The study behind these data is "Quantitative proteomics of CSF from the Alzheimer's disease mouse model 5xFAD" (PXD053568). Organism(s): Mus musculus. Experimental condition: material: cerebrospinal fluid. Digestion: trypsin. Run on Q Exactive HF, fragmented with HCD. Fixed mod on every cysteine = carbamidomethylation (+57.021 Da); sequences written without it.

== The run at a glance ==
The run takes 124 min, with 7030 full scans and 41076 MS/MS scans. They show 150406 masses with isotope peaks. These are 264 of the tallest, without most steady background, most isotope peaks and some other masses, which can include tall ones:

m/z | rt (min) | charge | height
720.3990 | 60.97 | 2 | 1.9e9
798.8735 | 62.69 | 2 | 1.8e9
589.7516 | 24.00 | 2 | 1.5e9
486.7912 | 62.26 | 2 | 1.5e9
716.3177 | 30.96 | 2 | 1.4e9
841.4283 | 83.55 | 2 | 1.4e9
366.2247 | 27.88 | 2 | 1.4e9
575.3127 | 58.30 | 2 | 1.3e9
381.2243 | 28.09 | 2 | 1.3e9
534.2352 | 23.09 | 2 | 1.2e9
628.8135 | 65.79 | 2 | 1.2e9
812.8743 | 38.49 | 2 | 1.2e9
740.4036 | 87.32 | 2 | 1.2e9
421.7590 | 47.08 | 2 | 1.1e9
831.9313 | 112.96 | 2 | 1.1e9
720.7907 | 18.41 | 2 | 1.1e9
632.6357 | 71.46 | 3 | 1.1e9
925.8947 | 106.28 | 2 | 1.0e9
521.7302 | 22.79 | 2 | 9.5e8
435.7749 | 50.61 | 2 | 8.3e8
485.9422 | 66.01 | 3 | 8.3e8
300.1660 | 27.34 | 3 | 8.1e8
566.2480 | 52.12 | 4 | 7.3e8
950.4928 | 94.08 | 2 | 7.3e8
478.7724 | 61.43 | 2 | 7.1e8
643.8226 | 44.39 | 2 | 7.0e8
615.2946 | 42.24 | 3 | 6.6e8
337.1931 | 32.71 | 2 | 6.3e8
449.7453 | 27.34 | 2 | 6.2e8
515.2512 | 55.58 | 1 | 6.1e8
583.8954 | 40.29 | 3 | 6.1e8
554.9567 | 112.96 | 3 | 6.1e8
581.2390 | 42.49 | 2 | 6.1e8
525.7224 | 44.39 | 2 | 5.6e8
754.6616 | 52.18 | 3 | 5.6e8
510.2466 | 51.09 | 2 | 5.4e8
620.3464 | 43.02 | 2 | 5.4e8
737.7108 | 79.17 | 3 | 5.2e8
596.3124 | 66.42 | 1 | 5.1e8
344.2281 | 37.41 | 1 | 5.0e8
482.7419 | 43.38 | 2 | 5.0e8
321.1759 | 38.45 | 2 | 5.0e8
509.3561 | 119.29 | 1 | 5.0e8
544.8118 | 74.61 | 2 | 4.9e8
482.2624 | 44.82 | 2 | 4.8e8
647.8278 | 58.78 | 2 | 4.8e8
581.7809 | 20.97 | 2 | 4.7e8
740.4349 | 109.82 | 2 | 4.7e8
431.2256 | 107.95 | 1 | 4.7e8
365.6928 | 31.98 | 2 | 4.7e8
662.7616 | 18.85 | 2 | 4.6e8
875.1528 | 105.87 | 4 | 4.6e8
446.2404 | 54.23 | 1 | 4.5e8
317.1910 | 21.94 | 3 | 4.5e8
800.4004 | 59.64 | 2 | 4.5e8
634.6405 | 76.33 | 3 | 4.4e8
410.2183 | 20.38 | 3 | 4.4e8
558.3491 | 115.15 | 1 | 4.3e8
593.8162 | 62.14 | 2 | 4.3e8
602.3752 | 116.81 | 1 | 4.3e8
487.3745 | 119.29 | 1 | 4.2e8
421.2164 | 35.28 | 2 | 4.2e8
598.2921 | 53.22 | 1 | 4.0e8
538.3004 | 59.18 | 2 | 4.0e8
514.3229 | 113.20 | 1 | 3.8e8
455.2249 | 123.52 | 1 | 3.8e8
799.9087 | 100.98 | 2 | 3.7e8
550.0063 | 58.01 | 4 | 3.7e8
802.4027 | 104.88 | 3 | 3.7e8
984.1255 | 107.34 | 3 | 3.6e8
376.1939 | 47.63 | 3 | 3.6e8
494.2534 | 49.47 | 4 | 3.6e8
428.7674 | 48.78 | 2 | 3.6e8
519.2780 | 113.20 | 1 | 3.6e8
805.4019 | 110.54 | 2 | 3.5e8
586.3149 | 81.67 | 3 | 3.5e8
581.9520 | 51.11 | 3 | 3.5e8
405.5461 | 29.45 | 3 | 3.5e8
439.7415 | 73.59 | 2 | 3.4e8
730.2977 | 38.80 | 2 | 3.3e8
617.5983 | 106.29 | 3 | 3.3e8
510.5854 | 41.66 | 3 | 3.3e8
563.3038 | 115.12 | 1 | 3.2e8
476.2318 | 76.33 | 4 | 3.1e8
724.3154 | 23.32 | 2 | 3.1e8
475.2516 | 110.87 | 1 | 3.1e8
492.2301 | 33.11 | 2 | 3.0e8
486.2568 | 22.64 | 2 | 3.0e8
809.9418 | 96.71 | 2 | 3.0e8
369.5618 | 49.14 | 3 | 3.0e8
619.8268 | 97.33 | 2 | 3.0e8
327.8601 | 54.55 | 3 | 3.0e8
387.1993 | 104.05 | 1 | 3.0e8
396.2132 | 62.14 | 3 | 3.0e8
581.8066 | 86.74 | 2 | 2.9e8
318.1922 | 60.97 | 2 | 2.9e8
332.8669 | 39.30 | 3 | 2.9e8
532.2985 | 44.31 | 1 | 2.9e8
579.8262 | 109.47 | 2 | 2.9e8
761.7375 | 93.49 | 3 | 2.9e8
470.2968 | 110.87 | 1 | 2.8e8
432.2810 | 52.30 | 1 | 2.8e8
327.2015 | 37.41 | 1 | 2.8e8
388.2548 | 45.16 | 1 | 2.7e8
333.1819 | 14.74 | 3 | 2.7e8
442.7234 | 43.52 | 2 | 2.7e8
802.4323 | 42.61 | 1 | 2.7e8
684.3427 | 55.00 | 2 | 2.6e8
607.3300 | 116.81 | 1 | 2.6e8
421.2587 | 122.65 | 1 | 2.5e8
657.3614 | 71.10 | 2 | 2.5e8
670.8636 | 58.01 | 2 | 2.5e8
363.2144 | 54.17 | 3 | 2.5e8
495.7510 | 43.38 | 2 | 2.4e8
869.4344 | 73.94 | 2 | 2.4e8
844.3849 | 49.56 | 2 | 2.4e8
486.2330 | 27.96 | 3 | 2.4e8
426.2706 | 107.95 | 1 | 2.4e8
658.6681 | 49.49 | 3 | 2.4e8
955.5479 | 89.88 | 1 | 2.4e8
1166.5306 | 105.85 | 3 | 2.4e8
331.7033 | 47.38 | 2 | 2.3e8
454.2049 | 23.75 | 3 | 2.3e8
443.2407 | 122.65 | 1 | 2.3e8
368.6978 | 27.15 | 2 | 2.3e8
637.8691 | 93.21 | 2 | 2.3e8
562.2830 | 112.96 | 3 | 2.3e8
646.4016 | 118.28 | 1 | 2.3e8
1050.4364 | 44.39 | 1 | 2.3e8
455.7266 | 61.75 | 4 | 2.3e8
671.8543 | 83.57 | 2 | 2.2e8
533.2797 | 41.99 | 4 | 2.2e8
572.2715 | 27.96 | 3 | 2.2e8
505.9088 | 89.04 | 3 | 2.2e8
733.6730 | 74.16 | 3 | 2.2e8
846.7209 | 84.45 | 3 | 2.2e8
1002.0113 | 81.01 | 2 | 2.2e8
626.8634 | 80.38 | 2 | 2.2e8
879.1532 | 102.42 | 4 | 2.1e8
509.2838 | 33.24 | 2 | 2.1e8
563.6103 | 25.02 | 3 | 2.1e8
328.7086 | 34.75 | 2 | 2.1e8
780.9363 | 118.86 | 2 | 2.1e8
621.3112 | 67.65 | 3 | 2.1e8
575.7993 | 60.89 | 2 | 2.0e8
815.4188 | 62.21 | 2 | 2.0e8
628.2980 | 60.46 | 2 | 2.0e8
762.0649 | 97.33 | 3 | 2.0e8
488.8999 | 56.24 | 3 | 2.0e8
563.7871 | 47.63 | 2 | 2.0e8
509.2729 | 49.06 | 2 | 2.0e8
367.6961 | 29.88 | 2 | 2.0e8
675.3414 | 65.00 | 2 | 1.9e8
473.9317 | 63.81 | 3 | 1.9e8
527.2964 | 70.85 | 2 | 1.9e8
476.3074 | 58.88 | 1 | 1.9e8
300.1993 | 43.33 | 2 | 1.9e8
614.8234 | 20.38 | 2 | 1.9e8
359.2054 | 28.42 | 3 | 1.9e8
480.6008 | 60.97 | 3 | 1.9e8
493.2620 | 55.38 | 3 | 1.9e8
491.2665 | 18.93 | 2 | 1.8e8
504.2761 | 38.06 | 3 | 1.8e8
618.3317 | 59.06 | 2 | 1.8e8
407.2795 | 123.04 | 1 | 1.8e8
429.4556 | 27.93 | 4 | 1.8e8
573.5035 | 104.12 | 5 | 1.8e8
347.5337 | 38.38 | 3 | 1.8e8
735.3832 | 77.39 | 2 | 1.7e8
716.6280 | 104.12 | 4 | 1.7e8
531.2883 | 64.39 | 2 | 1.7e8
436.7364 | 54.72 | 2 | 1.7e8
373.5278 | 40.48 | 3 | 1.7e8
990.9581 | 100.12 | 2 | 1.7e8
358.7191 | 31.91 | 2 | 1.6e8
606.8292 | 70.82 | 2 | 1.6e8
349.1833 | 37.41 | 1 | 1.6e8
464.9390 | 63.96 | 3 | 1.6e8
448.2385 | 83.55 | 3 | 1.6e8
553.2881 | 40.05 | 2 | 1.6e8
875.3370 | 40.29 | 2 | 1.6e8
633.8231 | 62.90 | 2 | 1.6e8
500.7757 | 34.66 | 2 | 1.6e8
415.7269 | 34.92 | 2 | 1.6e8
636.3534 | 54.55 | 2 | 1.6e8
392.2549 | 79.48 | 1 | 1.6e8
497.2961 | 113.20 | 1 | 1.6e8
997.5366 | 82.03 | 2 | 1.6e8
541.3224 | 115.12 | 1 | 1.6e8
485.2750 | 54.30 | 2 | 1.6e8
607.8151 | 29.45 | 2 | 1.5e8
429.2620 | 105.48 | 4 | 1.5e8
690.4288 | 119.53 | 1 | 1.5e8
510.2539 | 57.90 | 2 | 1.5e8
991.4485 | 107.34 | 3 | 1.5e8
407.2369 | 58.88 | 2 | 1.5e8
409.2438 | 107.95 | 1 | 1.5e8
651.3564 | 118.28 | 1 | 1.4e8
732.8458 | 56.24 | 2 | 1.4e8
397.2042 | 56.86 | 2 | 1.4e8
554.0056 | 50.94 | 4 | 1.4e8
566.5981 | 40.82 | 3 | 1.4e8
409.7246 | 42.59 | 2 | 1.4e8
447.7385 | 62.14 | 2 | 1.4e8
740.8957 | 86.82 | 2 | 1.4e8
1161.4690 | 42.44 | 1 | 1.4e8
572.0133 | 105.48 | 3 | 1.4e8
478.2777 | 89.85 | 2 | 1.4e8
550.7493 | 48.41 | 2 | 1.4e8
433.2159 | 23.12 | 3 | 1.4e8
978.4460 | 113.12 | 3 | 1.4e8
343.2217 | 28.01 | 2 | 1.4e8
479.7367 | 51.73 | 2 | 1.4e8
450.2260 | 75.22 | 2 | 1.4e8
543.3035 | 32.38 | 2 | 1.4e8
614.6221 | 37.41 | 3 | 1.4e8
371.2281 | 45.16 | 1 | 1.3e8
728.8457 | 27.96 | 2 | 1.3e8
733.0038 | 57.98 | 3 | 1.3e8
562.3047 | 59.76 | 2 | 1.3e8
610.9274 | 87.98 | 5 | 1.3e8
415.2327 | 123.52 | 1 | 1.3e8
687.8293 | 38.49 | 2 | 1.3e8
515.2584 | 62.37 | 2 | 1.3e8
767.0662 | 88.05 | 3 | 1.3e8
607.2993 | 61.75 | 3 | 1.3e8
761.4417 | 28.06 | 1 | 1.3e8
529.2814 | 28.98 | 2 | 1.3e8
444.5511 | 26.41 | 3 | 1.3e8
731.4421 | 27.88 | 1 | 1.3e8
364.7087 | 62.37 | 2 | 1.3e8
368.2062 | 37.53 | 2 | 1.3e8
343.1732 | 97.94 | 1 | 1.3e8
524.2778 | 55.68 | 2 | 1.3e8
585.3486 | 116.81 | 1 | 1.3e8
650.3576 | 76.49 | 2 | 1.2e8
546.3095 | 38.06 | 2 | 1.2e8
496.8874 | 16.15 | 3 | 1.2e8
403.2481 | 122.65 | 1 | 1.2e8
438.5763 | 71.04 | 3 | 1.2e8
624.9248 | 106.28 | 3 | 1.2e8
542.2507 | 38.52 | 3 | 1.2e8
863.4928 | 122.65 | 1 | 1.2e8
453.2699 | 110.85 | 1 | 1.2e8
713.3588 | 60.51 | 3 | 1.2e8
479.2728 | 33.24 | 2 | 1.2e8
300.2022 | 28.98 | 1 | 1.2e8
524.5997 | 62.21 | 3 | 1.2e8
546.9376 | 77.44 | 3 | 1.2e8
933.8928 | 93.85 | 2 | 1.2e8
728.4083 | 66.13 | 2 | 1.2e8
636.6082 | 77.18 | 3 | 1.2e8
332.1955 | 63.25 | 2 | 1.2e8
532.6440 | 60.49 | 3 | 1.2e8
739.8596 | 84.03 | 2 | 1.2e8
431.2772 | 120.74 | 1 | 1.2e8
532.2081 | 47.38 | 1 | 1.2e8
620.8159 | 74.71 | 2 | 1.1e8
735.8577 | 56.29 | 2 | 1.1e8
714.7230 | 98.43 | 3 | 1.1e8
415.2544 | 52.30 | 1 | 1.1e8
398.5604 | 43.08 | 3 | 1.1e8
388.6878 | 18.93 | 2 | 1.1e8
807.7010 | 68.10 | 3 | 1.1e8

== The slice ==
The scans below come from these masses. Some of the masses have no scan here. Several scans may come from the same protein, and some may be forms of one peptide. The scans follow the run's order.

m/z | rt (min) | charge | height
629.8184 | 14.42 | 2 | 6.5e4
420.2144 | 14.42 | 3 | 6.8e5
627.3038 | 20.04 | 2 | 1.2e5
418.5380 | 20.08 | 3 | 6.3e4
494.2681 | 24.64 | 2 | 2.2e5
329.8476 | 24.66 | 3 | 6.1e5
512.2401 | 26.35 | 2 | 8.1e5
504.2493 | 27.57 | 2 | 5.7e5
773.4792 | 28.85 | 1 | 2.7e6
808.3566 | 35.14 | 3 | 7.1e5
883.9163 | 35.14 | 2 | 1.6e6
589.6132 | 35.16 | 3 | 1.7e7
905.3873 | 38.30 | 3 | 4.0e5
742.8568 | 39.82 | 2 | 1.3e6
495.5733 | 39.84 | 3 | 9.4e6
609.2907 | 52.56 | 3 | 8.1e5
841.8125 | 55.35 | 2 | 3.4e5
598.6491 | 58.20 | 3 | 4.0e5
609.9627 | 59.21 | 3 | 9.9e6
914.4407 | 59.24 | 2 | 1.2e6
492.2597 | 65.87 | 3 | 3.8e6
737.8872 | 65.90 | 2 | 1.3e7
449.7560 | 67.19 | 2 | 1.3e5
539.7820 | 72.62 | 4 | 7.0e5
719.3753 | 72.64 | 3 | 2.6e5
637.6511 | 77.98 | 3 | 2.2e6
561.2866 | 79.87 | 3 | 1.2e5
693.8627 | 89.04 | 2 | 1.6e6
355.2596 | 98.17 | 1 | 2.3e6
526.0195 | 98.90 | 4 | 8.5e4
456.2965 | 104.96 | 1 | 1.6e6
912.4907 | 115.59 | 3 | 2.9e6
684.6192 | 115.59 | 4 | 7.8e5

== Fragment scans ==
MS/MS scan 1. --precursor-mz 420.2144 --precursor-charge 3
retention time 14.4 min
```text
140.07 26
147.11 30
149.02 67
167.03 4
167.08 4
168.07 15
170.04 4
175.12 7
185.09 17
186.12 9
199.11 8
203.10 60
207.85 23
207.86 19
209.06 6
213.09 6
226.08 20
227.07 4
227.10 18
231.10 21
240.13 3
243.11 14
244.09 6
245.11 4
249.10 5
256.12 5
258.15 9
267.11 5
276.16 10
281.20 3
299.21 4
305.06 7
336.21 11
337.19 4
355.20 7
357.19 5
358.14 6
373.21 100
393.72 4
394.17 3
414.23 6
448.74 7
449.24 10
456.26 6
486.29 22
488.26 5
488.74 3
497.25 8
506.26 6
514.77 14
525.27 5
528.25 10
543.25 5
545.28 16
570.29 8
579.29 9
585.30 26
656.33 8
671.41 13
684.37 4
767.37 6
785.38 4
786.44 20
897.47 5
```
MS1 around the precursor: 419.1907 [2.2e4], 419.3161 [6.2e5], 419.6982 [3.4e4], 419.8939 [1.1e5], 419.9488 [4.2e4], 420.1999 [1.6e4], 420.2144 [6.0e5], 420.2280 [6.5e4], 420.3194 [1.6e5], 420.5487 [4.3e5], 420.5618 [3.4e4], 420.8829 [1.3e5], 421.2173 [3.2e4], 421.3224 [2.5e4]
Assignment: TENQDGKIPEK (confidence 0.99)
Peak identities: 147.11 = y1, 186.12 = internal GK, 199.11 = internal PE-28, 203.10 = a2, 213.09 = b2-18, 226.08 = internal EN-18, 227.10 = internal PE, 231.10 = b2, 243.11 = internal NQ, 244.09 = internal EN, 258.15 = y2-18, 276.16 = y2, 299.21 = internal GKI, 336.21 = y6(2+), 355.20 = y3-18, 358.14 = internal NQD, 373.21 = y3, 393.72 = y7(2+), 414.23 = internal DGKI, 448.74 = y8-18(2+), 449.24 = y8-17(2+), 486.29 = y4, 506.26 = y9-17(2+), 514.77 = y9(2+), 570.29 = y10-18(2+), 579.29 = y10(2+), 671.41 = y6, 786.44 = y7, 897.47 = y8-17

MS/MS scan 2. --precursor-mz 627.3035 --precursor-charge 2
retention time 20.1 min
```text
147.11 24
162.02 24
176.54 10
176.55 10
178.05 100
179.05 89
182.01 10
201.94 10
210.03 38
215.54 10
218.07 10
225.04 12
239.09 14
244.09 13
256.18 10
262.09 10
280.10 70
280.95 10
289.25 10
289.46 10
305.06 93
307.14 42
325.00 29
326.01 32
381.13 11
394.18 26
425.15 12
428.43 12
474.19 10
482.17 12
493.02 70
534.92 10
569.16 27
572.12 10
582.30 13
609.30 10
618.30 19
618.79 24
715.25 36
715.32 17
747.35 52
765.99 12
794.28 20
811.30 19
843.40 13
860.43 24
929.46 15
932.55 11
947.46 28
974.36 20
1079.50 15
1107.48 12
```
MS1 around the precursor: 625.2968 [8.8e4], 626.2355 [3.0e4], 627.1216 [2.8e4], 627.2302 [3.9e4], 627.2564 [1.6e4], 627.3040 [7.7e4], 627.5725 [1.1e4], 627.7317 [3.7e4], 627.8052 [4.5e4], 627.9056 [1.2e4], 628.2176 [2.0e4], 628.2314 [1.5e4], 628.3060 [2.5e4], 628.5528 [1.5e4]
Assignment: RVCTTELSCK (confidence 0.99)
Peak identities: 147.11 = y1, 256.18 = b2, 307.14 = y2, 394.18 = y3, 618.30 = b5, 618.79 = p-17(2+), 747.35 = b6, 843.40 = b7-17, 860.43 = b7, 929.46 = b8-18, 947.46 = b8

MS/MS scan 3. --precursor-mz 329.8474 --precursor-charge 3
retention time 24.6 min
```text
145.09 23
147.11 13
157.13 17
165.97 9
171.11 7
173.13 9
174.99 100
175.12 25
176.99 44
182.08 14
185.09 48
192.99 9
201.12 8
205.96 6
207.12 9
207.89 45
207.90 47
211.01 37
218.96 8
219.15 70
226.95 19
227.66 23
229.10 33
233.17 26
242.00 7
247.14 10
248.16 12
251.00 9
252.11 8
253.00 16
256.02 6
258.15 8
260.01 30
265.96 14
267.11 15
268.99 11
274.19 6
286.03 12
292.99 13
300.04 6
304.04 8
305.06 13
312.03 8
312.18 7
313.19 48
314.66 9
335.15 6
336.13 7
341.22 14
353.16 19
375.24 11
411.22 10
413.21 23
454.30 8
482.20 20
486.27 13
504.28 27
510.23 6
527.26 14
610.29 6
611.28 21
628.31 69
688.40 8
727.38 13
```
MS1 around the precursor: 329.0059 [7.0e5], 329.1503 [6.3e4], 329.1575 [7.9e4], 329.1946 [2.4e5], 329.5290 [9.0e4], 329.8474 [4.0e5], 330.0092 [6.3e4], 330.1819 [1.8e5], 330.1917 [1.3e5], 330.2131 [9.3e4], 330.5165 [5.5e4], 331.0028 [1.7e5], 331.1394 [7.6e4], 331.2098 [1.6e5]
Assignment: LFVTNHEK (confidence 0.99)
Peak identities: 147.11 = y1, 233.17 = a2, 258.15 = y2-18, 314.66 = y5(2+), 413.21 = y3, 510.23 = y4-17, 527.26 = y4, 610.29 = y5-18, 611.28 = y5-17, 628.31 = y5, 727.38 = y6

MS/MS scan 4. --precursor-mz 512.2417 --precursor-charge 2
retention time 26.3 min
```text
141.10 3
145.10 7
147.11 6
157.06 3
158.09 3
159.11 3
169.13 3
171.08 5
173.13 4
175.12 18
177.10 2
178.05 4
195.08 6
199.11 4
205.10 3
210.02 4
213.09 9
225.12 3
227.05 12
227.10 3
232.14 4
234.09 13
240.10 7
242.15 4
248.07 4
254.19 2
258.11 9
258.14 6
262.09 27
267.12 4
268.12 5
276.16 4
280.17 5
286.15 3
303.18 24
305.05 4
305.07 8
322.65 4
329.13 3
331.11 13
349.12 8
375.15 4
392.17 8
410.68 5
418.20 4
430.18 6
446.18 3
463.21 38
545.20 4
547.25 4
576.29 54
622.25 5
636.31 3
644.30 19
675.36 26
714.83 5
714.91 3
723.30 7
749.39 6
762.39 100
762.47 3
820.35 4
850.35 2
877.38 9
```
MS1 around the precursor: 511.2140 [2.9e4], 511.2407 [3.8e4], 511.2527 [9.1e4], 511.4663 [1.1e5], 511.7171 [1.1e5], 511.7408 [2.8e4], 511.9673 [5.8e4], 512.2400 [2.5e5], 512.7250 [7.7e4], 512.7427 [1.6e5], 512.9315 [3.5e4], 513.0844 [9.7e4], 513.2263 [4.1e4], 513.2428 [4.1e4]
Assignment: TCSVIACGR (confidence 0.99)
Peak identities: 158.09 = y1-17, 175.12 = y1, 232.14 = y2, 234.09 = a2, 248.07 = internal CS, 262.09 = b2, 331.11 = b3-18, 349.12 = b3, 375.15 = y3-17, 392.17 = y3, 430.18 = b4-18, 446.18 = y4-17, 463.21 = y4, 576.29 = y5, 675.36 = y6, 762.39 = y7

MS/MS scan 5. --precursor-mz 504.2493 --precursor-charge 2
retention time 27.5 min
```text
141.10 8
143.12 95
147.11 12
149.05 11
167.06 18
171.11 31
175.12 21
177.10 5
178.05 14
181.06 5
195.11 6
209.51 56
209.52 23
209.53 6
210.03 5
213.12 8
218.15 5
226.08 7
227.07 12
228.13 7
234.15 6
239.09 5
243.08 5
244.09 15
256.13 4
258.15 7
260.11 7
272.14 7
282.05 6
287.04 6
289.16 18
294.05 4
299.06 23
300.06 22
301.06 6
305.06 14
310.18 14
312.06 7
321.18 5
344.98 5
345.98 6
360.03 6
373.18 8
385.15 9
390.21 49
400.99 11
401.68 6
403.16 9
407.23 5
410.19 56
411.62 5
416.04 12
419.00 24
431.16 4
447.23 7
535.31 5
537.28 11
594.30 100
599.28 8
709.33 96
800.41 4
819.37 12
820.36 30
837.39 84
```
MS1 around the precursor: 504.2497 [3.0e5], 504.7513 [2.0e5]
Assignment: AVQDGFTNR (confidence 0.99)
Peak identities: 143.12 = a2, 171.11 = b2, 175.12 = y1, 228.13 = internal VQ, 244.09 = internal QD, 272.14 = y2-17, 289.16 = y2, 373.18 = y3-17, 390.21 = y3, 410.19 = y7-18(2+), 537.28 = y4, 594.30 = y5, 709.33 = y6, 819.37 = y7-18, 820.36 = y7-17, 837.39 = y7

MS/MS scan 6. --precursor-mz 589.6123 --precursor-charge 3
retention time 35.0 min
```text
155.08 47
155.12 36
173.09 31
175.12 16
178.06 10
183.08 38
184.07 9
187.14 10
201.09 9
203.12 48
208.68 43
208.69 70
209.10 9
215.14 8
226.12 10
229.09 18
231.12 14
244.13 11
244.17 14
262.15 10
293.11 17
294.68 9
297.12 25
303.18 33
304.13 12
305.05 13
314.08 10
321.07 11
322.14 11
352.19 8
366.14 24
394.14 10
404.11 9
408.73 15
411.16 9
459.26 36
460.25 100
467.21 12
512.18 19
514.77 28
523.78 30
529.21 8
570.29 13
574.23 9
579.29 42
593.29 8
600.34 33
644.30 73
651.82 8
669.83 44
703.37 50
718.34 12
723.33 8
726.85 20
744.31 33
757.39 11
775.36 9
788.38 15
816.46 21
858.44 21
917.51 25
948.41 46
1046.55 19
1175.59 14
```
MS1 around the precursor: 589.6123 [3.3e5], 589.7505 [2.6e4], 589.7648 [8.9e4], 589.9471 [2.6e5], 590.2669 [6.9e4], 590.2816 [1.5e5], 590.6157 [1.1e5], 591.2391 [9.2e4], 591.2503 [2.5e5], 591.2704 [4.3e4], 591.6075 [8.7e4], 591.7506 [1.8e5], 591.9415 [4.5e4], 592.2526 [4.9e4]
Assignment: EANNYEETLDKPTSR (confidence 0.99)
Peak identities: 173.09 = a2, 175.12 = y1, 183.08 = b2-18, 187.14 = internal TL-28, 201.09 = b2, 215.14 = internal TL, 229.09 = internal NN, 244.13 = internal DK, 262.15 = y2, 293.11 = internal YE, 294.68 = y5(2+), 297.12 = b3-18, 352.19 = y6(2+), 408.73 = y7(2+), 411.16 = b4-18, 459.26 = y8(2+), 460.25 = y4, 514.77 = y9-18(2+), 523.78 = y9(2+), 574.23 = b5-18, 579.29 = y10-18(2+), 669.83 = y11(2+), 703.37 = y6, 718.34 = y12-17(2+), 726.85 = y12(2+), 775.36 = y13-17(2+), 816.46 = y7, 917.51 = y8, 1046.55 = y9, 1175.59 = y10

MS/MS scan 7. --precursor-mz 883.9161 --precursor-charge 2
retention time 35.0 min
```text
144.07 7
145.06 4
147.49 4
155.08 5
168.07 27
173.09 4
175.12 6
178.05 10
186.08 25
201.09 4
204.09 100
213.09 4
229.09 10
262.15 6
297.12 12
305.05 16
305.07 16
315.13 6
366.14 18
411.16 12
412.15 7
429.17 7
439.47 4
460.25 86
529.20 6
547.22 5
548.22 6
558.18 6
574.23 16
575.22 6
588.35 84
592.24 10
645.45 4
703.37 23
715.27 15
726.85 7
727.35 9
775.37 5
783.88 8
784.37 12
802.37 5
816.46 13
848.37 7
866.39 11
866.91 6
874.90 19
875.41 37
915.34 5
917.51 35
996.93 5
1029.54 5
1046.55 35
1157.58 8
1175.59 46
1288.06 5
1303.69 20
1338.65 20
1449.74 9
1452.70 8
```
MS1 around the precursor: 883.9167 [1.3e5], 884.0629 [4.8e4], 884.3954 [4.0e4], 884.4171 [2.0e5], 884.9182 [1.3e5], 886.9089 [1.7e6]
The same neutral mass as scan 6, at another charge and at about the same time. The peaks in common include that scan's y2, y4, y6, y7, y8, y9, y10 and y12(2+).
Assignment: EANNYEETLDKPTSR (confidence 0.99)
Peak identities: 173.09 = a2, 175.12 = y1, 201.09 = b2, 229.09 = internal NN, 262.15 = y2, 297.12 = b3-18, 315.13 = b3, 411.16 = b4-18, 412.15 = b4-17, 429.17 = b4, 460.25 = y4, 574.23 = b5-18, 575.22 = b5-17, 588.35 = y5, 592.24 = b5, 703.37 = y6, 726.85 = y12(2+), 727.35 = y12(2+)+i, 775.37 = y13-17(2+), 783.88 = y13(2+), 784.37 = y13(2+)+i, 816.46 = y7, 874.90 = p-18(2+), 875.41 = p-17(2+), 917.51 = y8, 1046.55 = y9, 1157.58 = y10-18, 1175.59 = y10, 1338.65 = y11, 1452.70 = y12

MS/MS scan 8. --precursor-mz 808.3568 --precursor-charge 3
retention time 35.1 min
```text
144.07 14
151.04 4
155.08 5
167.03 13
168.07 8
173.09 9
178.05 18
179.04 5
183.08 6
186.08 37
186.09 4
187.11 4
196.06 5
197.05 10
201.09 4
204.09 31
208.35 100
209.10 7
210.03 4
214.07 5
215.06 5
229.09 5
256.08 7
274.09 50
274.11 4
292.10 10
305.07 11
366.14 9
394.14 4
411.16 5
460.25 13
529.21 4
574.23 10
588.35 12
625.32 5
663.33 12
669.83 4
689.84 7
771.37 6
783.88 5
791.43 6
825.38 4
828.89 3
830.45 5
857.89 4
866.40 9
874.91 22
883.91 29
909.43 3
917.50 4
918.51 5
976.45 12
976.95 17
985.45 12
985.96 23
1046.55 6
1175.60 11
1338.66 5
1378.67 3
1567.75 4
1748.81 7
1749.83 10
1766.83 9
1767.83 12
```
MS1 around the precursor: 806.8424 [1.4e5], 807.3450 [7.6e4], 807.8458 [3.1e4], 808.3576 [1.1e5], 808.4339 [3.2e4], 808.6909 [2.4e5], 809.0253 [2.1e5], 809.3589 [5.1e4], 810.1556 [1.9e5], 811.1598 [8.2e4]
Assignment: EANNYEETLDKPTSR, carrying O-linked sugar of composition HexNAc1Hex1NeuAc1 (+656.228 Da) at an undetermined site (confidence 0.90)
Peak identities: 144.07 = oxonium HexNAc fragment, 168.07 = oxonium HexNAc-2H2O, 173.09 = a2, 183.08 = b2-18, 186.08 = oxonium HexNAc-H2O, 201.09 = b2, 204.09 = oxonium HexNAc, 229.09 = internal NN, 274.09 = oxonium NeuAc-H2O, 292.10 = oxonium NeuAc, 366.14 = oxonium HexHexNAc, 411.16 = b4-18, 460.25 = y4, 574.23 = b5-18, 588.35 = y5, 669.83 = y11(2+), 783.88 = y13(2+), 883.91 = Y0(2+), 917.50 = y8, 918.51 = y8+i, 985.45 = Y1(2+), 985.96 = Y1(2+)+i, 1046.55 = y9, 1175.60 = y10, 1338.66 = y11, 1766.83 = Y0, 1767.83 = Y0+i

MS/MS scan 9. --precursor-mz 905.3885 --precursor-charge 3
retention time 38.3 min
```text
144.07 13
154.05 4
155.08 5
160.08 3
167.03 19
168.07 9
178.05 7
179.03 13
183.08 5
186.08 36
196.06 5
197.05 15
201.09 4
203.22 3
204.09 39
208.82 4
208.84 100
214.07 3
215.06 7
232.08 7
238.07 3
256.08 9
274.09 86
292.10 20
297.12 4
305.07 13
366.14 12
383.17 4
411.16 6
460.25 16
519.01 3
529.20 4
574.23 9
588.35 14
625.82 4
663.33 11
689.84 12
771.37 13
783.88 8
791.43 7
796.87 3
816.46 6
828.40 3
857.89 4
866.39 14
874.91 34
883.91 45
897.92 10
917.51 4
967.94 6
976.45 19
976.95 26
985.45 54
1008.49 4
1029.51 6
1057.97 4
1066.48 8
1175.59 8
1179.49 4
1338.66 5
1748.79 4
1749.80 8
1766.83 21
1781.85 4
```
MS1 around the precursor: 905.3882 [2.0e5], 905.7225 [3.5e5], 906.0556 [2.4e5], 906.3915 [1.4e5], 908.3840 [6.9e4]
Assignment: EANNYEETLDKPTSR with O-linked sugar of composition HexNAc1Hex1NeuAc2 (+947.323 Da) (unlocalised) (confidence 0.90)
Peak identities: 144.07 = oxonium HexNAc fragment, 168.07 = oxonium HexNAc-2H2O, 183.08 = b2-18, 186.08 = oxonium HexNAc-H2O, 201.09 = b2, 204.09 = oxonium HexNAc, 274.09 = oxonium NeuAc-H2O, 292.10 = oxonium NeuAc, 297.12 = b3-18, 366.14 = oxonium HexHexNAc, 411.16 = b4-18, 460.25 = y4, 574.23 = b5-18, 588.35 = y5, 783.88 = y13(2+), 796.87 = b14(2+), 816.46 = y7, 883.91 = Y0(2+), 917.51 = y8, 985.45 = Y1(2+), 1029.51 = y9-17, 1175.59 = y10, 1179.49 = b10, 1338.66 = y11, 1766.83 = Y0

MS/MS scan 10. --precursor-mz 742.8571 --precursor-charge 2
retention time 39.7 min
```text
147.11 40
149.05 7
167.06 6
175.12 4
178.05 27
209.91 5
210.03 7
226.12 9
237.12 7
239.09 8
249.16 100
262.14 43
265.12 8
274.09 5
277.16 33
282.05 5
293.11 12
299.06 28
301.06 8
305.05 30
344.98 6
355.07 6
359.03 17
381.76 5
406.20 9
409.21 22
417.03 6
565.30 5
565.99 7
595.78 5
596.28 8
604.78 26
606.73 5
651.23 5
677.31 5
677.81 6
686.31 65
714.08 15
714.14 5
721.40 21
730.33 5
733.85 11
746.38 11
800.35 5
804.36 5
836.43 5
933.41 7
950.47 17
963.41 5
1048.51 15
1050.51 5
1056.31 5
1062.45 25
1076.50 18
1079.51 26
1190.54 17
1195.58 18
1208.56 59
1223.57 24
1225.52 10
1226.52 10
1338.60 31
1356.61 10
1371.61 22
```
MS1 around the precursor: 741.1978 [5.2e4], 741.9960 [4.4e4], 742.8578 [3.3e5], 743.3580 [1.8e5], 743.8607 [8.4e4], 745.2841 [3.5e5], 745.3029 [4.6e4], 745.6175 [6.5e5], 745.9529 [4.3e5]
Assignment: IYEENDRGVFDK (confidence 0.99)
Peak identities: 147.11 = y1, 249.16 = a2, 262.14 = y2, 265.12 = internal YE-28, 277.16 = b2, 293.11 = internal YE, 406.20 = b3, 409.21 = y3, 565.30 = y5, 595.78 = y10-18(2+), 604.78 = y10(2+), 677.31 = y11-18(2+), 677.81 = y11-17(2+), 686.31 = y11(2+), 721.40 = y6, 733.85 = p-18(2+), 836.43 = y7, 950.47 = y8, 1048.51 = a9, 1076.50 = b9, 1079.51 = y9, 1190.54 = y10-18, 1195.58 = a10, 1208.56 = y10, 1223.57 = b10, 1338.60 = b11, 1371.61 = y11

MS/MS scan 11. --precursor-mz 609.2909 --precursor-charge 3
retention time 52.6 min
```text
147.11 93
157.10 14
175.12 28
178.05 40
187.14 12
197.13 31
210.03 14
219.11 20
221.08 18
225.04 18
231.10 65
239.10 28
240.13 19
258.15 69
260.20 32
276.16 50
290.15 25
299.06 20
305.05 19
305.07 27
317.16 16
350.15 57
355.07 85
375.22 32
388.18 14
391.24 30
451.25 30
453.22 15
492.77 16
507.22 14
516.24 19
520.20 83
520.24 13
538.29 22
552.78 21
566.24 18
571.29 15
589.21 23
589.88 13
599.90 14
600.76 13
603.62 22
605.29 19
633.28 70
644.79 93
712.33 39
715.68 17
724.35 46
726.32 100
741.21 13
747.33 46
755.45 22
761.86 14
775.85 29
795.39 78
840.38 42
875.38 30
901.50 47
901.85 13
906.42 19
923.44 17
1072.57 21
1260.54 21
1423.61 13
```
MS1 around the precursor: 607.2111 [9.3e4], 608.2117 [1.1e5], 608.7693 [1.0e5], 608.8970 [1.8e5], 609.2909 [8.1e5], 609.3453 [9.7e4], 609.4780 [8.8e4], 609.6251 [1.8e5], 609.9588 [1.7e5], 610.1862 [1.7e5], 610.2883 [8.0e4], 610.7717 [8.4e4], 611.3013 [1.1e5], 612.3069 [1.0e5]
Assignment: M(ox)RD(-h2o)FINQQADAYVEK (confidence 0.40)
Peak identities: 147.11 = y1, 258.15 = y2-18, 276.16 = y2, 375.22 = y3, 388.18 = b6(2+), 453.22 = y8-18(2+), 516.24 = b8(2+), 538.29 = y4, 600.76 = b10-17(2+), 603.62 = p-17(3+), 644.79 = b11(2+), 724.35 = y6, 726.32 = b12(2+), 761.86 = y13(2+), 775.85 = b13(2+), 795.39 = y7, 840.38 = b14(2+), 906.42 = y8-17, 923.44 = y8

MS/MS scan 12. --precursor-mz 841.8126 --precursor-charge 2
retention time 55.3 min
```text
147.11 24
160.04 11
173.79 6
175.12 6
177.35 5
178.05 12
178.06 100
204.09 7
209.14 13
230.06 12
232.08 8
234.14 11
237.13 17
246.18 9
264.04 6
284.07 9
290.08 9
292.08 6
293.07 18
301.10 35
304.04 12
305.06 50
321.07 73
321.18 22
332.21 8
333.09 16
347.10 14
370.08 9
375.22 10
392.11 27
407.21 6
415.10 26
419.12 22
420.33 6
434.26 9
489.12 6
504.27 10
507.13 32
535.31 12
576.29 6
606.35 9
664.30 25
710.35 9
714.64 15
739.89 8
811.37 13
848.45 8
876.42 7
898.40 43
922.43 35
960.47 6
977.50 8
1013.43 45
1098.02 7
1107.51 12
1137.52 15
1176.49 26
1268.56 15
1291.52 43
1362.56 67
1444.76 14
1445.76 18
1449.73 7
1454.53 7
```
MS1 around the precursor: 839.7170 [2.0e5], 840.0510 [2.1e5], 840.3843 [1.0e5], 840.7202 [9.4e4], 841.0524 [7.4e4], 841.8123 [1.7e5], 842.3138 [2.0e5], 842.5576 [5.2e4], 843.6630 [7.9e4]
Assignment: CCADYDSFCEEVK (confidence 0.99)
Peak identities: 147.11 = y1, 232.08 = internal CA, 246.18 = y2, 290.08 = internal CE, 293.07 = a2, 321.07 = b2, 347.10 = internal CAD, 375.22 = y3, 392.11 = b3, 419.12 = internal CEE, 489.12 = b4-18, 504.27 = y4, 507.13 = b4, 664.30 = y5, 811.37 = y6, 898.40 = y7, 1013.43 = y8, 1176.49 = y9, 1291.52 = y10, 1362.56 = y11

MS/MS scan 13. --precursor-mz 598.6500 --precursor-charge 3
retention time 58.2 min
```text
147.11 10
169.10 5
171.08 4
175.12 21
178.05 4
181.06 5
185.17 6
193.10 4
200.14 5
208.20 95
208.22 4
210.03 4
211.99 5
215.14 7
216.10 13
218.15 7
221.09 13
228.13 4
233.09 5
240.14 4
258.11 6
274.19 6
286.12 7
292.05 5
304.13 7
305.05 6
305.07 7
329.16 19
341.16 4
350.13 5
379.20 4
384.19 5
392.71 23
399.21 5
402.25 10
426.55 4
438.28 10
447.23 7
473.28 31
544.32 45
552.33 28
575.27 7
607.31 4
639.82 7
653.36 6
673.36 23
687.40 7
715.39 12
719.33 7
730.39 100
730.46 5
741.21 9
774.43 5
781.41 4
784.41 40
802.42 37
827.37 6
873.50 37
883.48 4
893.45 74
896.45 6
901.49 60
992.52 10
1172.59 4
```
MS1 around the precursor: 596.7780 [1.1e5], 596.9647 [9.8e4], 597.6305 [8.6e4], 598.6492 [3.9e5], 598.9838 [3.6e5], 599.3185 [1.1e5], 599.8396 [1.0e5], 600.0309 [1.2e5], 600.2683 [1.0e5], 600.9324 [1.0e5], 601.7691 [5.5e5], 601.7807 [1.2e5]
Assignment: RPAINYSVYGEAAQVR (confidence 0.99)
Peak identities: 169.10 = internal PA, 175.12 = y1, 193.10 = internal YG-28, 200.14 = internal IN-28, 221.09 = internal YG, 228.13 = internal IN, 258.11 = internal GEA, 274.19 = y2, 350.13 = internal YGE, 392.71 = b7-18(2+), 402.25 = y3, 438.28 = b4, 447.23 = y8(2+), 473.28 = y4, 544.32 = y5, 552.33 = b5, 673.36 = y6, 687.40 = a6, 715.39 = b6, 730.39 = y7, 774.43 = a7, 784.41 = b7-18, 802.42 = b7, 873.50 = a8, 883.48 = b8-18, 893.45 = y8, 901.49 = b8, 992.52 = y9

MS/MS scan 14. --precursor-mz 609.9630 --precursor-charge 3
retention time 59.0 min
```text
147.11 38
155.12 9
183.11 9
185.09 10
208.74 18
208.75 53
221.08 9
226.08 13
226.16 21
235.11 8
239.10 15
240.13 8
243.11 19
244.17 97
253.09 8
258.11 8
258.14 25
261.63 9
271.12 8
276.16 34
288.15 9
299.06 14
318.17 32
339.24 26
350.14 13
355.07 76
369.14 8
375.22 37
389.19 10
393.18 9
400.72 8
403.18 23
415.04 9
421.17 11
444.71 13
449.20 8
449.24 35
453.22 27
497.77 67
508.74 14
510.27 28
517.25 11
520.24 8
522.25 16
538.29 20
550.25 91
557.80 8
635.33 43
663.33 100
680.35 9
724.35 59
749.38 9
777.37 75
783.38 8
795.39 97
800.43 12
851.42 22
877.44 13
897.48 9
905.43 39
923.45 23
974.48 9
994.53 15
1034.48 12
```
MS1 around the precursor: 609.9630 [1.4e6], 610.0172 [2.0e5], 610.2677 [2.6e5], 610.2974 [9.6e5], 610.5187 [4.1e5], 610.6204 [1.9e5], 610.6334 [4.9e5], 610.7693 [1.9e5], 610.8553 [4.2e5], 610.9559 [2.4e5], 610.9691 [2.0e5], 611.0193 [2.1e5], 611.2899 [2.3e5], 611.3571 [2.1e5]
Assignment: MRDFINQQADAYVEK (confidence 0.99)
Peak identities: 147.11 = y1, 235.11 = internal AY, 243.11 = internal NQ, 258.11 = internal ADA, 258.14 = y2-18, 271.12 = b2-17, 276.16 = y2, 288.15 = b2, 350.14 = internal DAY, 375.22 = y3, 389.19 = b6(2+), 403.18 = b3, 421.17 = internal ADAY, 444.71 = b7-17(2+), 449.20 = internal DAYV, 453.22 = b7(2+), 508.74 = b8-17(2+), 517.25 = b8(2+), 522.25 = a4, 538.29 = y4, 550.25 = b4, 635.33 = a5, 663.33 = b5, 724.35 = y6, 749.38 = a6, 777.37 = b6, 795.39 = y7, 877.44 = a7, 905.43 = b7, 923.45 = y8, 1034.48 = y9-17

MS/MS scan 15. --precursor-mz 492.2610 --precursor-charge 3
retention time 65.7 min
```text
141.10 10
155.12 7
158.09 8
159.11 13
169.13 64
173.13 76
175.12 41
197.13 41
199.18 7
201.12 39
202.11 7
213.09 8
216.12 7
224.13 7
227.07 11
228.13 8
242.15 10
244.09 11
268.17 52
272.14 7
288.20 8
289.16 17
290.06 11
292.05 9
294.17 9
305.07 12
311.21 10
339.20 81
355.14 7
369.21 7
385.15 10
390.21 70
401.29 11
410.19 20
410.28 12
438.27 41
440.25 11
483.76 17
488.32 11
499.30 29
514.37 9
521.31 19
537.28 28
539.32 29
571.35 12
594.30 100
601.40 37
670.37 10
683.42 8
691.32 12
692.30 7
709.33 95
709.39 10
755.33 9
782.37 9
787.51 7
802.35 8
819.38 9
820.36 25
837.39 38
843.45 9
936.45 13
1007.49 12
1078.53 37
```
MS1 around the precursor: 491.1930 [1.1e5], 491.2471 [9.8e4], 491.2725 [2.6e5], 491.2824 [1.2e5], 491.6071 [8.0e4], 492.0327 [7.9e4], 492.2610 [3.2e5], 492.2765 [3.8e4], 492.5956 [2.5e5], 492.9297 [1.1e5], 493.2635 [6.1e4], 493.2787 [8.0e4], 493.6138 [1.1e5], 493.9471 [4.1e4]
Compared with scan 5, the neutral mass is about 467.28 Da heavier. The peaks in common include that scan's y1, y2, y3, y4, y5, y6 and y7.
Assignment: VTPVAAVQDGFTNR (confidence 0.99)
Peak identities: 158.09 = y1-17, 169.13 = internal PV-28, 173.13 = a2, 175.12 = y1, 197.13 = internal PV, 201.12 = b2, 228.13 = internal VQ, 242.15 = internal VAA, 244.09 = internal QD, 268.17 = internal PVA, 272.14 = y2-17, 289.16 = y2, 339.20 = internal PVAA, 369.21 = internal TPVA, 390.21 = y3, 410.19 = y7-18(2+), 438.27 = internal PVAAV, 521.31 = b6-18, 537.28 = y4, 539.32 = b6, 594.30 = y5, 691.32 = y6-18, 692.30 = y6-17, 709.33 = y6, 819.38 = y7-18, 820.36 = y7-17, 837.39 = y7, 936.45 = y8, 1007.49 = y9, 1078.53 = y10

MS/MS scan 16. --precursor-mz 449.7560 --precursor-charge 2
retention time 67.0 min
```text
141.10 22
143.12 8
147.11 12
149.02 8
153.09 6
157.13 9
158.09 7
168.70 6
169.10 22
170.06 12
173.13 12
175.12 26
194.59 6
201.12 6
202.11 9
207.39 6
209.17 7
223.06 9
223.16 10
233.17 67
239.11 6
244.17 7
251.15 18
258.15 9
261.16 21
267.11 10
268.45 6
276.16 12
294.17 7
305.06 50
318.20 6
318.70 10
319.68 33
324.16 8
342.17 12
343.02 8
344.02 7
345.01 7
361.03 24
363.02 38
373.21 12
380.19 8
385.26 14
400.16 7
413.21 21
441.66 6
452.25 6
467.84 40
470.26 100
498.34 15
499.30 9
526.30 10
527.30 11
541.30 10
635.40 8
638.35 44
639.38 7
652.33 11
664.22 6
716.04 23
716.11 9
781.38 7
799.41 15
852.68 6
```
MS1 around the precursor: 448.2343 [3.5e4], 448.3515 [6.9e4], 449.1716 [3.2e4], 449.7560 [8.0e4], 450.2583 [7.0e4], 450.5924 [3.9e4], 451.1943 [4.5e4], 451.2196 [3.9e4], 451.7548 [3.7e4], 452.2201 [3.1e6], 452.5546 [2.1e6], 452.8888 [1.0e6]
Assignment: LFPAPPEK (confidence 0.99)
Peak identities: 147.11 = y1, 233.17 = a2, 258.15 = y2-18, 261.16 = b2, 276.16 = y2, 319.68 = y6(2+), 324.16 = internal PPE, 373.21 = y3, 452.25 = y4-18, 470.26 = y4, 526.30 = b5, 541.30 = y5, 638.35 = y6

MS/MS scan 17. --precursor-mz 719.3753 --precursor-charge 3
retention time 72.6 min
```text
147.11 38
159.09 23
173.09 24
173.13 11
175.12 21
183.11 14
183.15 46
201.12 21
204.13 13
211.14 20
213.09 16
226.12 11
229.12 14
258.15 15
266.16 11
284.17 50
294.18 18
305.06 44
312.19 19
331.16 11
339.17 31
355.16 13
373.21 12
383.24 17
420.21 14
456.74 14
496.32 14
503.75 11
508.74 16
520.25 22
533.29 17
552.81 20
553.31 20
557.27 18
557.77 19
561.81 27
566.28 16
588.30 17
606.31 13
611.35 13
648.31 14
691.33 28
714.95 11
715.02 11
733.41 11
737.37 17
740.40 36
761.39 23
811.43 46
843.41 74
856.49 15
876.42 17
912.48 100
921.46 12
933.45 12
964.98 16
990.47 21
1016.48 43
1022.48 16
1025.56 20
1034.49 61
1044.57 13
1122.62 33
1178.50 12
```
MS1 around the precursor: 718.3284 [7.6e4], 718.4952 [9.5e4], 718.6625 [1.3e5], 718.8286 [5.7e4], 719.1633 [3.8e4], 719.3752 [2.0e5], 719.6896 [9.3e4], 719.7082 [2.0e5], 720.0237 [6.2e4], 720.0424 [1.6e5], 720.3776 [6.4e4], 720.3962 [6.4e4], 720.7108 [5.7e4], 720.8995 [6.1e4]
Assignment: PDGLHQLDGTPLTAEDIVHK (confidence 0.99)
Peak identities: 147.11 = y1, 173.09 = internal TA, 183.15 = internal PL-28, 201.12 = internal LD-28, 211.14 = internal PL, 213.09 = b2, 229.12 = internal LD, 266.16 = y2-18, 284.17 = y2, 294.18 = internal TPL-18, 312.19 = internal TPL, 383.24 = y3, 456.74 = y8(2+), 496.32 = y4, 508.74 = b10-18(2+), 520.25 = b5, 552.81 = y10-18(2+), 553.31 = y10-18(2+)+i, 557.27 = b11-18(2+), 557.77 = b11-18(2+)+i, 561.81 = y10(2+), 566.28 = b11(2+), 611.35 = y5, 648.31 = b6, 740.40 = y6, 761.39 = b7, 811.43 = y7, 876.42 = b8, 912.48 = y8, 933.45 = b9, 1016.48 = b10-18, 1025.56 = y9, 1034.49 = b10, 1122.62 = y10

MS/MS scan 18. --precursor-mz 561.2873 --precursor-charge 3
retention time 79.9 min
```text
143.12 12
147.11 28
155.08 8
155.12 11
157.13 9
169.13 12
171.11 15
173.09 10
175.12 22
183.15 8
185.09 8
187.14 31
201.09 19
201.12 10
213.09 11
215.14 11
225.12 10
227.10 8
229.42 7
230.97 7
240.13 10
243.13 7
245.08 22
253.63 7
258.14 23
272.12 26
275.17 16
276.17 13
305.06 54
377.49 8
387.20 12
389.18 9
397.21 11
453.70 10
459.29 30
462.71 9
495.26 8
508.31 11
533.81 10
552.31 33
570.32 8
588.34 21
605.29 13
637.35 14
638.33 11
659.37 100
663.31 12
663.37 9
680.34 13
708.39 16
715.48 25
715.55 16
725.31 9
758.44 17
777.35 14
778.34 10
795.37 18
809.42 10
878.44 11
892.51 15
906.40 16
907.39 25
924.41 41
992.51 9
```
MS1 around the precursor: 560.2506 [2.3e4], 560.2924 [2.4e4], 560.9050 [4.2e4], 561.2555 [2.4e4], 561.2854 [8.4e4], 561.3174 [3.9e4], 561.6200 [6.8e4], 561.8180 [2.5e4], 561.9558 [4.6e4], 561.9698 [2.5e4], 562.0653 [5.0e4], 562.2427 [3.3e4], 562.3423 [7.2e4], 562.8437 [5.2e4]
Assignment: QAHTLEDEVAEALQK (confidence 0.99)
Peak identities: 143.12 = internal VA-28, 147.11 = y1, 171.11 = internal VA, 173.09 = internal AE-28, 187.14 = internal TL-28, 201.09 = internal AE, 215.14 = internal TL, 225.12 = internal LE-18, 243.13 = internal LE, 245.08 = internal ED, 258.14 = y2-17, 272.12 = internal AEA, 275.17 = y2, 389.18 = b7-18(2+), 453.70 = b8-18(2+), 459.29 = y4, 462.71 = b8(2+), 570.32 = y5-18, 588.34 = y5, 659.37 = y6, 663.31 = b6-17, 680.34 = b6, 758.44 = y7, 777.35 = b7-18, 778.34 = b7-17, 795.37 = b7, 906.40 = b8-18, 907.39 = b8-17, 924.41 = b8

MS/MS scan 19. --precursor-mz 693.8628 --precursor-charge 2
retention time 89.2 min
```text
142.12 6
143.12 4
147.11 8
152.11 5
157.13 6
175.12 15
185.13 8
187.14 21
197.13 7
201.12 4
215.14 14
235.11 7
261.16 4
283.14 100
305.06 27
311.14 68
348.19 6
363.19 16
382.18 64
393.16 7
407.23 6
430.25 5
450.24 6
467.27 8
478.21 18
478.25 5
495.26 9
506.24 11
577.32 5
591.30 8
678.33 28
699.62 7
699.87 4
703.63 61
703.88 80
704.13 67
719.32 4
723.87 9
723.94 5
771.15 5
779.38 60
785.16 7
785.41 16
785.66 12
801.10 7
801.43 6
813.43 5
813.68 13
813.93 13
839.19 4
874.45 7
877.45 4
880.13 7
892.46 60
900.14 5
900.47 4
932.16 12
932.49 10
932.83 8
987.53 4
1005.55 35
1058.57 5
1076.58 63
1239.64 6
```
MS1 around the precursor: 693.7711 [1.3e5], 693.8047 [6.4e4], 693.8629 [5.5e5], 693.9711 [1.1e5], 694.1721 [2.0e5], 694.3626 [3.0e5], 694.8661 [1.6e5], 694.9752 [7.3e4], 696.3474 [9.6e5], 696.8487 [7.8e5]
Assignment: FYALLTSIDSEK (confidence 0.99)
Peak identities: 147.11 = y1, 157.13 = internal AL-28, 185.13 = internal AL, 187.14 = internal LT-28, 197.13 = internal LT-18, 201.12 = internal SI, 215.14 = internal LT, 235.11 = internal YA, 283.14 = a2, 311.14 = b2, 348.19 = internal YAL, 363.19 = y3, 382.18 = b3, 467.27 = a4, 478.21 = y4, 495.26 = b4, 591.30 = y5, 678.33 = y6, 779.38 = y7, 874.45 = y8-18, 892.46 = y8, 987.53 = y9-18, 1005.55 = y9, 1058.57 = y10-18, 1076.58 = y10, 1239.64 = y11

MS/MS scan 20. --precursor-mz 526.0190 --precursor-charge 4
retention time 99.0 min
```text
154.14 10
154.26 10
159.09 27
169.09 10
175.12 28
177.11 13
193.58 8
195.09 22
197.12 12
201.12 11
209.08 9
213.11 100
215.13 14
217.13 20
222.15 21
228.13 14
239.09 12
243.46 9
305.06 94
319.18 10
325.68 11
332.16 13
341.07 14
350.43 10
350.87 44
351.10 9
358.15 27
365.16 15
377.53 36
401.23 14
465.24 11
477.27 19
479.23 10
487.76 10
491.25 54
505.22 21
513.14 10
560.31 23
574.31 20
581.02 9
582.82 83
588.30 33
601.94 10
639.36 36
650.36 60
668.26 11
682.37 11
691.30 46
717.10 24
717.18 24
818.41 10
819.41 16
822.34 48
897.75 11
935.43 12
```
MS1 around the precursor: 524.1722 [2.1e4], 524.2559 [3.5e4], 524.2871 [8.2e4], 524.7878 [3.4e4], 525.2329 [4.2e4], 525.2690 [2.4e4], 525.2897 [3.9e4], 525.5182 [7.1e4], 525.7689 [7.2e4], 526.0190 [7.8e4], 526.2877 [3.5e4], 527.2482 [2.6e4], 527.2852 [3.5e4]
Assignment: GHYFWMLNPFRPPSPPR with an M+2 precursor (confidence 0.99)
Peak identities: 159.09 = Imm-W, 175.12 = y1, 195.09 = b2, 325.68 = y6(2+), 350.87 = y9(3+), 358.15 = b3, 401.23 = internal PFR, 477.27 = y8(2+), 505.22 = b4, 574.31 = y10-17(2+), 582.82 = y10(2+), 639.36 = y11(2+), 650.36 = y6, 682.37 = internal PFRPPS, 691.30 = b5, 822.34 = b6, 935.43 = b7

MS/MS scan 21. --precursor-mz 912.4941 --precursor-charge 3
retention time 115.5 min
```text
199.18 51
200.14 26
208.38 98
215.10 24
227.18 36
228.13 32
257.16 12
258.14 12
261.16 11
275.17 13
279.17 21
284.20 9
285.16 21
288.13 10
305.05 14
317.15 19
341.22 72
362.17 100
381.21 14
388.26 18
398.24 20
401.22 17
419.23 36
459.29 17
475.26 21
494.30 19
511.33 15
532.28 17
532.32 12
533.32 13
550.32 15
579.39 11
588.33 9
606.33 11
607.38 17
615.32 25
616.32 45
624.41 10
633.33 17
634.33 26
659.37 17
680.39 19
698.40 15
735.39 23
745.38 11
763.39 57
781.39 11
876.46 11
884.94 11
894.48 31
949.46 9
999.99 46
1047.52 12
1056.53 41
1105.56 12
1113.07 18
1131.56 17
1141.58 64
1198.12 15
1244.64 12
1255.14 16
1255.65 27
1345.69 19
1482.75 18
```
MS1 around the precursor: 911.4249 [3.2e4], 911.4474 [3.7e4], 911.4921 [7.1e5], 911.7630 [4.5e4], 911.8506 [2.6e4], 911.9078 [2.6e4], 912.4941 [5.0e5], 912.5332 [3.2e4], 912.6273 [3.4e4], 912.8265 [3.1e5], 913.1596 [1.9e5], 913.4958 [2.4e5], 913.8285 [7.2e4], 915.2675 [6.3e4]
Compared with scan 18, the neutral mass is about 1053.62 Da heavier. Shared peaks include scan 18's y2, y4, y5 and y6.
Assignment: LLNLGLITESQAHTLEDEVAEALQK (confidence 0.90)
Peak identities: 199.18 = a2, 227.18 = b2, 257.16 = y2-18, 258.14 = y2-17, 275.17 = y2, 284.20 = internal LGL, 285.16 = internal NLG, 341.22 = b3, 388.26 = y3, 398.24 = internal LNLG, 459.29 = y4, 494.30 = b5-17, 511.33 = b5, 588.33 = y5, 607.38 = b6-17, 624.41 = b6, 659.37 = y6, 884.94 = y16(2+), 949.46 = y17(2+), 999.99 = y18(2+), 1047.52 = y19-18(2+), 1056.53 = y19(2+), 1113.07 = y20(2+), 1131.56 = y10, 1141.58 = y21(2+), 1198.12 = y22(2+), 1244.64 = y11, 1255.14 = y23(2+), 1255.65 = y23(2+)+i, 1345.69 = y12, 1482.75 = y13

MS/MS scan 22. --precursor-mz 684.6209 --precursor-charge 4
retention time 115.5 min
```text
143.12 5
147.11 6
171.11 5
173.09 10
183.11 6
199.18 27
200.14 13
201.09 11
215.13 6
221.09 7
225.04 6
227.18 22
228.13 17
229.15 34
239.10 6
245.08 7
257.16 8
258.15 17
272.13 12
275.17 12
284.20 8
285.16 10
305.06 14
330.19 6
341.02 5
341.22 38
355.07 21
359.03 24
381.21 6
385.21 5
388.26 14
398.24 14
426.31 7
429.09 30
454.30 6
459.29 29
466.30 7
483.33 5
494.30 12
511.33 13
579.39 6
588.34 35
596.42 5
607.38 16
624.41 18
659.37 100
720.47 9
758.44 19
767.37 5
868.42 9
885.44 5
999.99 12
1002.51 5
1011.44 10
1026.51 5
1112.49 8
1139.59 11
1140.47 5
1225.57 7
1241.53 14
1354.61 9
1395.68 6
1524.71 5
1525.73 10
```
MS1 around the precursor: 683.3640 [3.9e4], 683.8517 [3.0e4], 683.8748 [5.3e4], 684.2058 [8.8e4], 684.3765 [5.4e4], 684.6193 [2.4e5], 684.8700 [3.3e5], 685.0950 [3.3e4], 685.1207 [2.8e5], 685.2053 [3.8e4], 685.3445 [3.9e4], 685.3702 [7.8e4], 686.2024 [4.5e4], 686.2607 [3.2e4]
The same neutral mass as scan 21, at another charge and at about the same time. Shared peaks include scan 21's b5, b6, y2, y3, y4, y5, y6 and y18(2+).
Assignment: LLNLGLITESQAHTLEDEVAEALQK (confidence 0.99)
Peak identities: 143.12 = internal LG-28, 147.11 = y1, 171.11 = internal LG, 173.09 = internal AE-28, 199.18 = a2, 200.14 = internal LN-28, 201.09 = internal AE, 227.18 = b2, 228.13 = internal LN, 245.08 = internal ED, 257.16 = y2-18, 258.15 = y2-17, 272.13 = internal AEA, 275.17 = y2, 284.20 = internal LGL, 285.16 = internal NLG, 330.19 = y6(2+), 341.22 = b3, 385.21 = internal AEAL, 388.26 = y3, 398.24 = internal LNLG, 426.31 = a4, 454.30 = b4, 459.29 = y4, 483.33 = a5, 494.30 = b5-17, 511.33 = b5, 588.34 = y5, 596.42 = a6, 607.38 = b6-17, 624.41 = b6, 659.37 = y6, 720.47 = b7-17, 758.44 = y7, 999.99 = y18(2+), 1002.51 = y9

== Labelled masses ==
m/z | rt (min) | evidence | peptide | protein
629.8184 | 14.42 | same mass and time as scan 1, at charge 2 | TENQDGKIPEK | Scg3
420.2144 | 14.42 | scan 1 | TENQDGKIPEK | Scg3
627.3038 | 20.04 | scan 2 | RVCTTELSCK | a variant or close relative of Prg4
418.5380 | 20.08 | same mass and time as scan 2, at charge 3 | RVCTTELSCK | a variant or close relative of Prg4
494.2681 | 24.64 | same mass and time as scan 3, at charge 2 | LFVTNHEK | Mbl1
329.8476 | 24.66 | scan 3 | LFVTNHEK | Mbl1
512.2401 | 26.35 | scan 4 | TCSVIACGR | Mbl1
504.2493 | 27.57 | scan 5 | AVQDGFTNR | Scg3
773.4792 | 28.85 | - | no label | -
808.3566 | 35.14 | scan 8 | EANNYEETLDKPTSR and O-linked sugar of composition HexNAc1Hex1NeuAc1 (+656.228 Da), position not fixed by the fragments | Scg3
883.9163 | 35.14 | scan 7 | EANNYEETLDKPTSR | Scg3
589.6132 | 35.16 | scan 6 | EANNYEETLDKPTSR | Scg3
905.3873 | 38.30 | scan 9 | EANNYEETLDKPTSR and O-linked sugar of composition HexNAc1Hex1NeuAc2 (+947.323 Da), position not fixed by the fragments | Scg3
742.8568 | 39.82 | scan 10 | IYEENDRGVFDK | Scg3
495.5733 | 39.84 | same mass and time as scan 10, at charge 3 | IYEENDRGVFDK | Scg3
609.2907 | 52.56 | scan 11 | M(ox)RD(-h2o)FINQQADAYVEK (only a guess) | Scg3, if the peptide is right
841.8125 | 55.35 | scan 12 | CCADYDSFCEEVK | a variant or close relative of Prg4
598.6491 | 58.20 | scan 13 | RPAINYSVYGEAAQVR | Prg4
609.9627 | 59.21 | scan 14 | MRDFINQQADAYVEK | Scg3
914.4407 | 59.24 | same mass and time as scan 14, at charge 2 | MRDFINQQADAYVEK | Scg3
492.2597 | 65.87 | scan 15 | VTPVAAVQDGFTNR | Scg3
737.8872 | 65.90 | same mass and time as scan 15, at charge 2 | VTPVAAVQDGFTNR | Scg3
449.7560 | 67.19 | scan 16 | LFPAPPEK | Scg3
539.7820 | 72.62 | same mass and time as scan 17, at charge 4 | PDGLHQLDGTPLTAEDIVHK | Scg3
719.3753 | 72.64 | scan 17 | PDGLHQLDGTPLTAEDIVHK | Scg3
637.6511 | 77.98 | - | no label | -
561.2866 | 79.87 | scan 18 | QAHTLEDEVAEALQK | Scg3
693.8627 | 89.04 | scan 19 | FYALLTSIDSEK | Scg3
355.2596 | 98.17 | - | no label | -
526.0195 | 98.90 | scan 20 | GHYFWMLNPFRPPSPPR with an M+2 precursor | Prg4
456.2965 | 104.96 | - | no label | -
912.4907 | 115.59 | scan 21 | LLNLGLITESQAHTLEDEVAEALQK | Scg3
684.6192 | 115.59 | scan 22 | LLNLGLITESQAHTLEDEVAEALQK | Scg3

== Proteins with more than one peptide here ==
- Scans 1, 5, 6, 7, 8, 9, 10, 14, 15, 16, 17, 18, 19, 21 and 22: 11 peptides of Secretogranin-3 (Scg3, P47867). These scans cover residues 138-157, 162-173, 178-202, 207-246, 283-294, 357-364 and 439-453 of its 471 residues. Scan 11 may belong here too.
- Scans 2, 12, 13 and 20: 4 peptides of Proteoglycan 4 (Prg4, Q9JM99) or of its close relatives.
- Scans 3 and 4: 2 peptides of Mannose-binding protein A (Mbl1, P39039). These scans cover residues 30-38 and 129-136 of its 239 residues.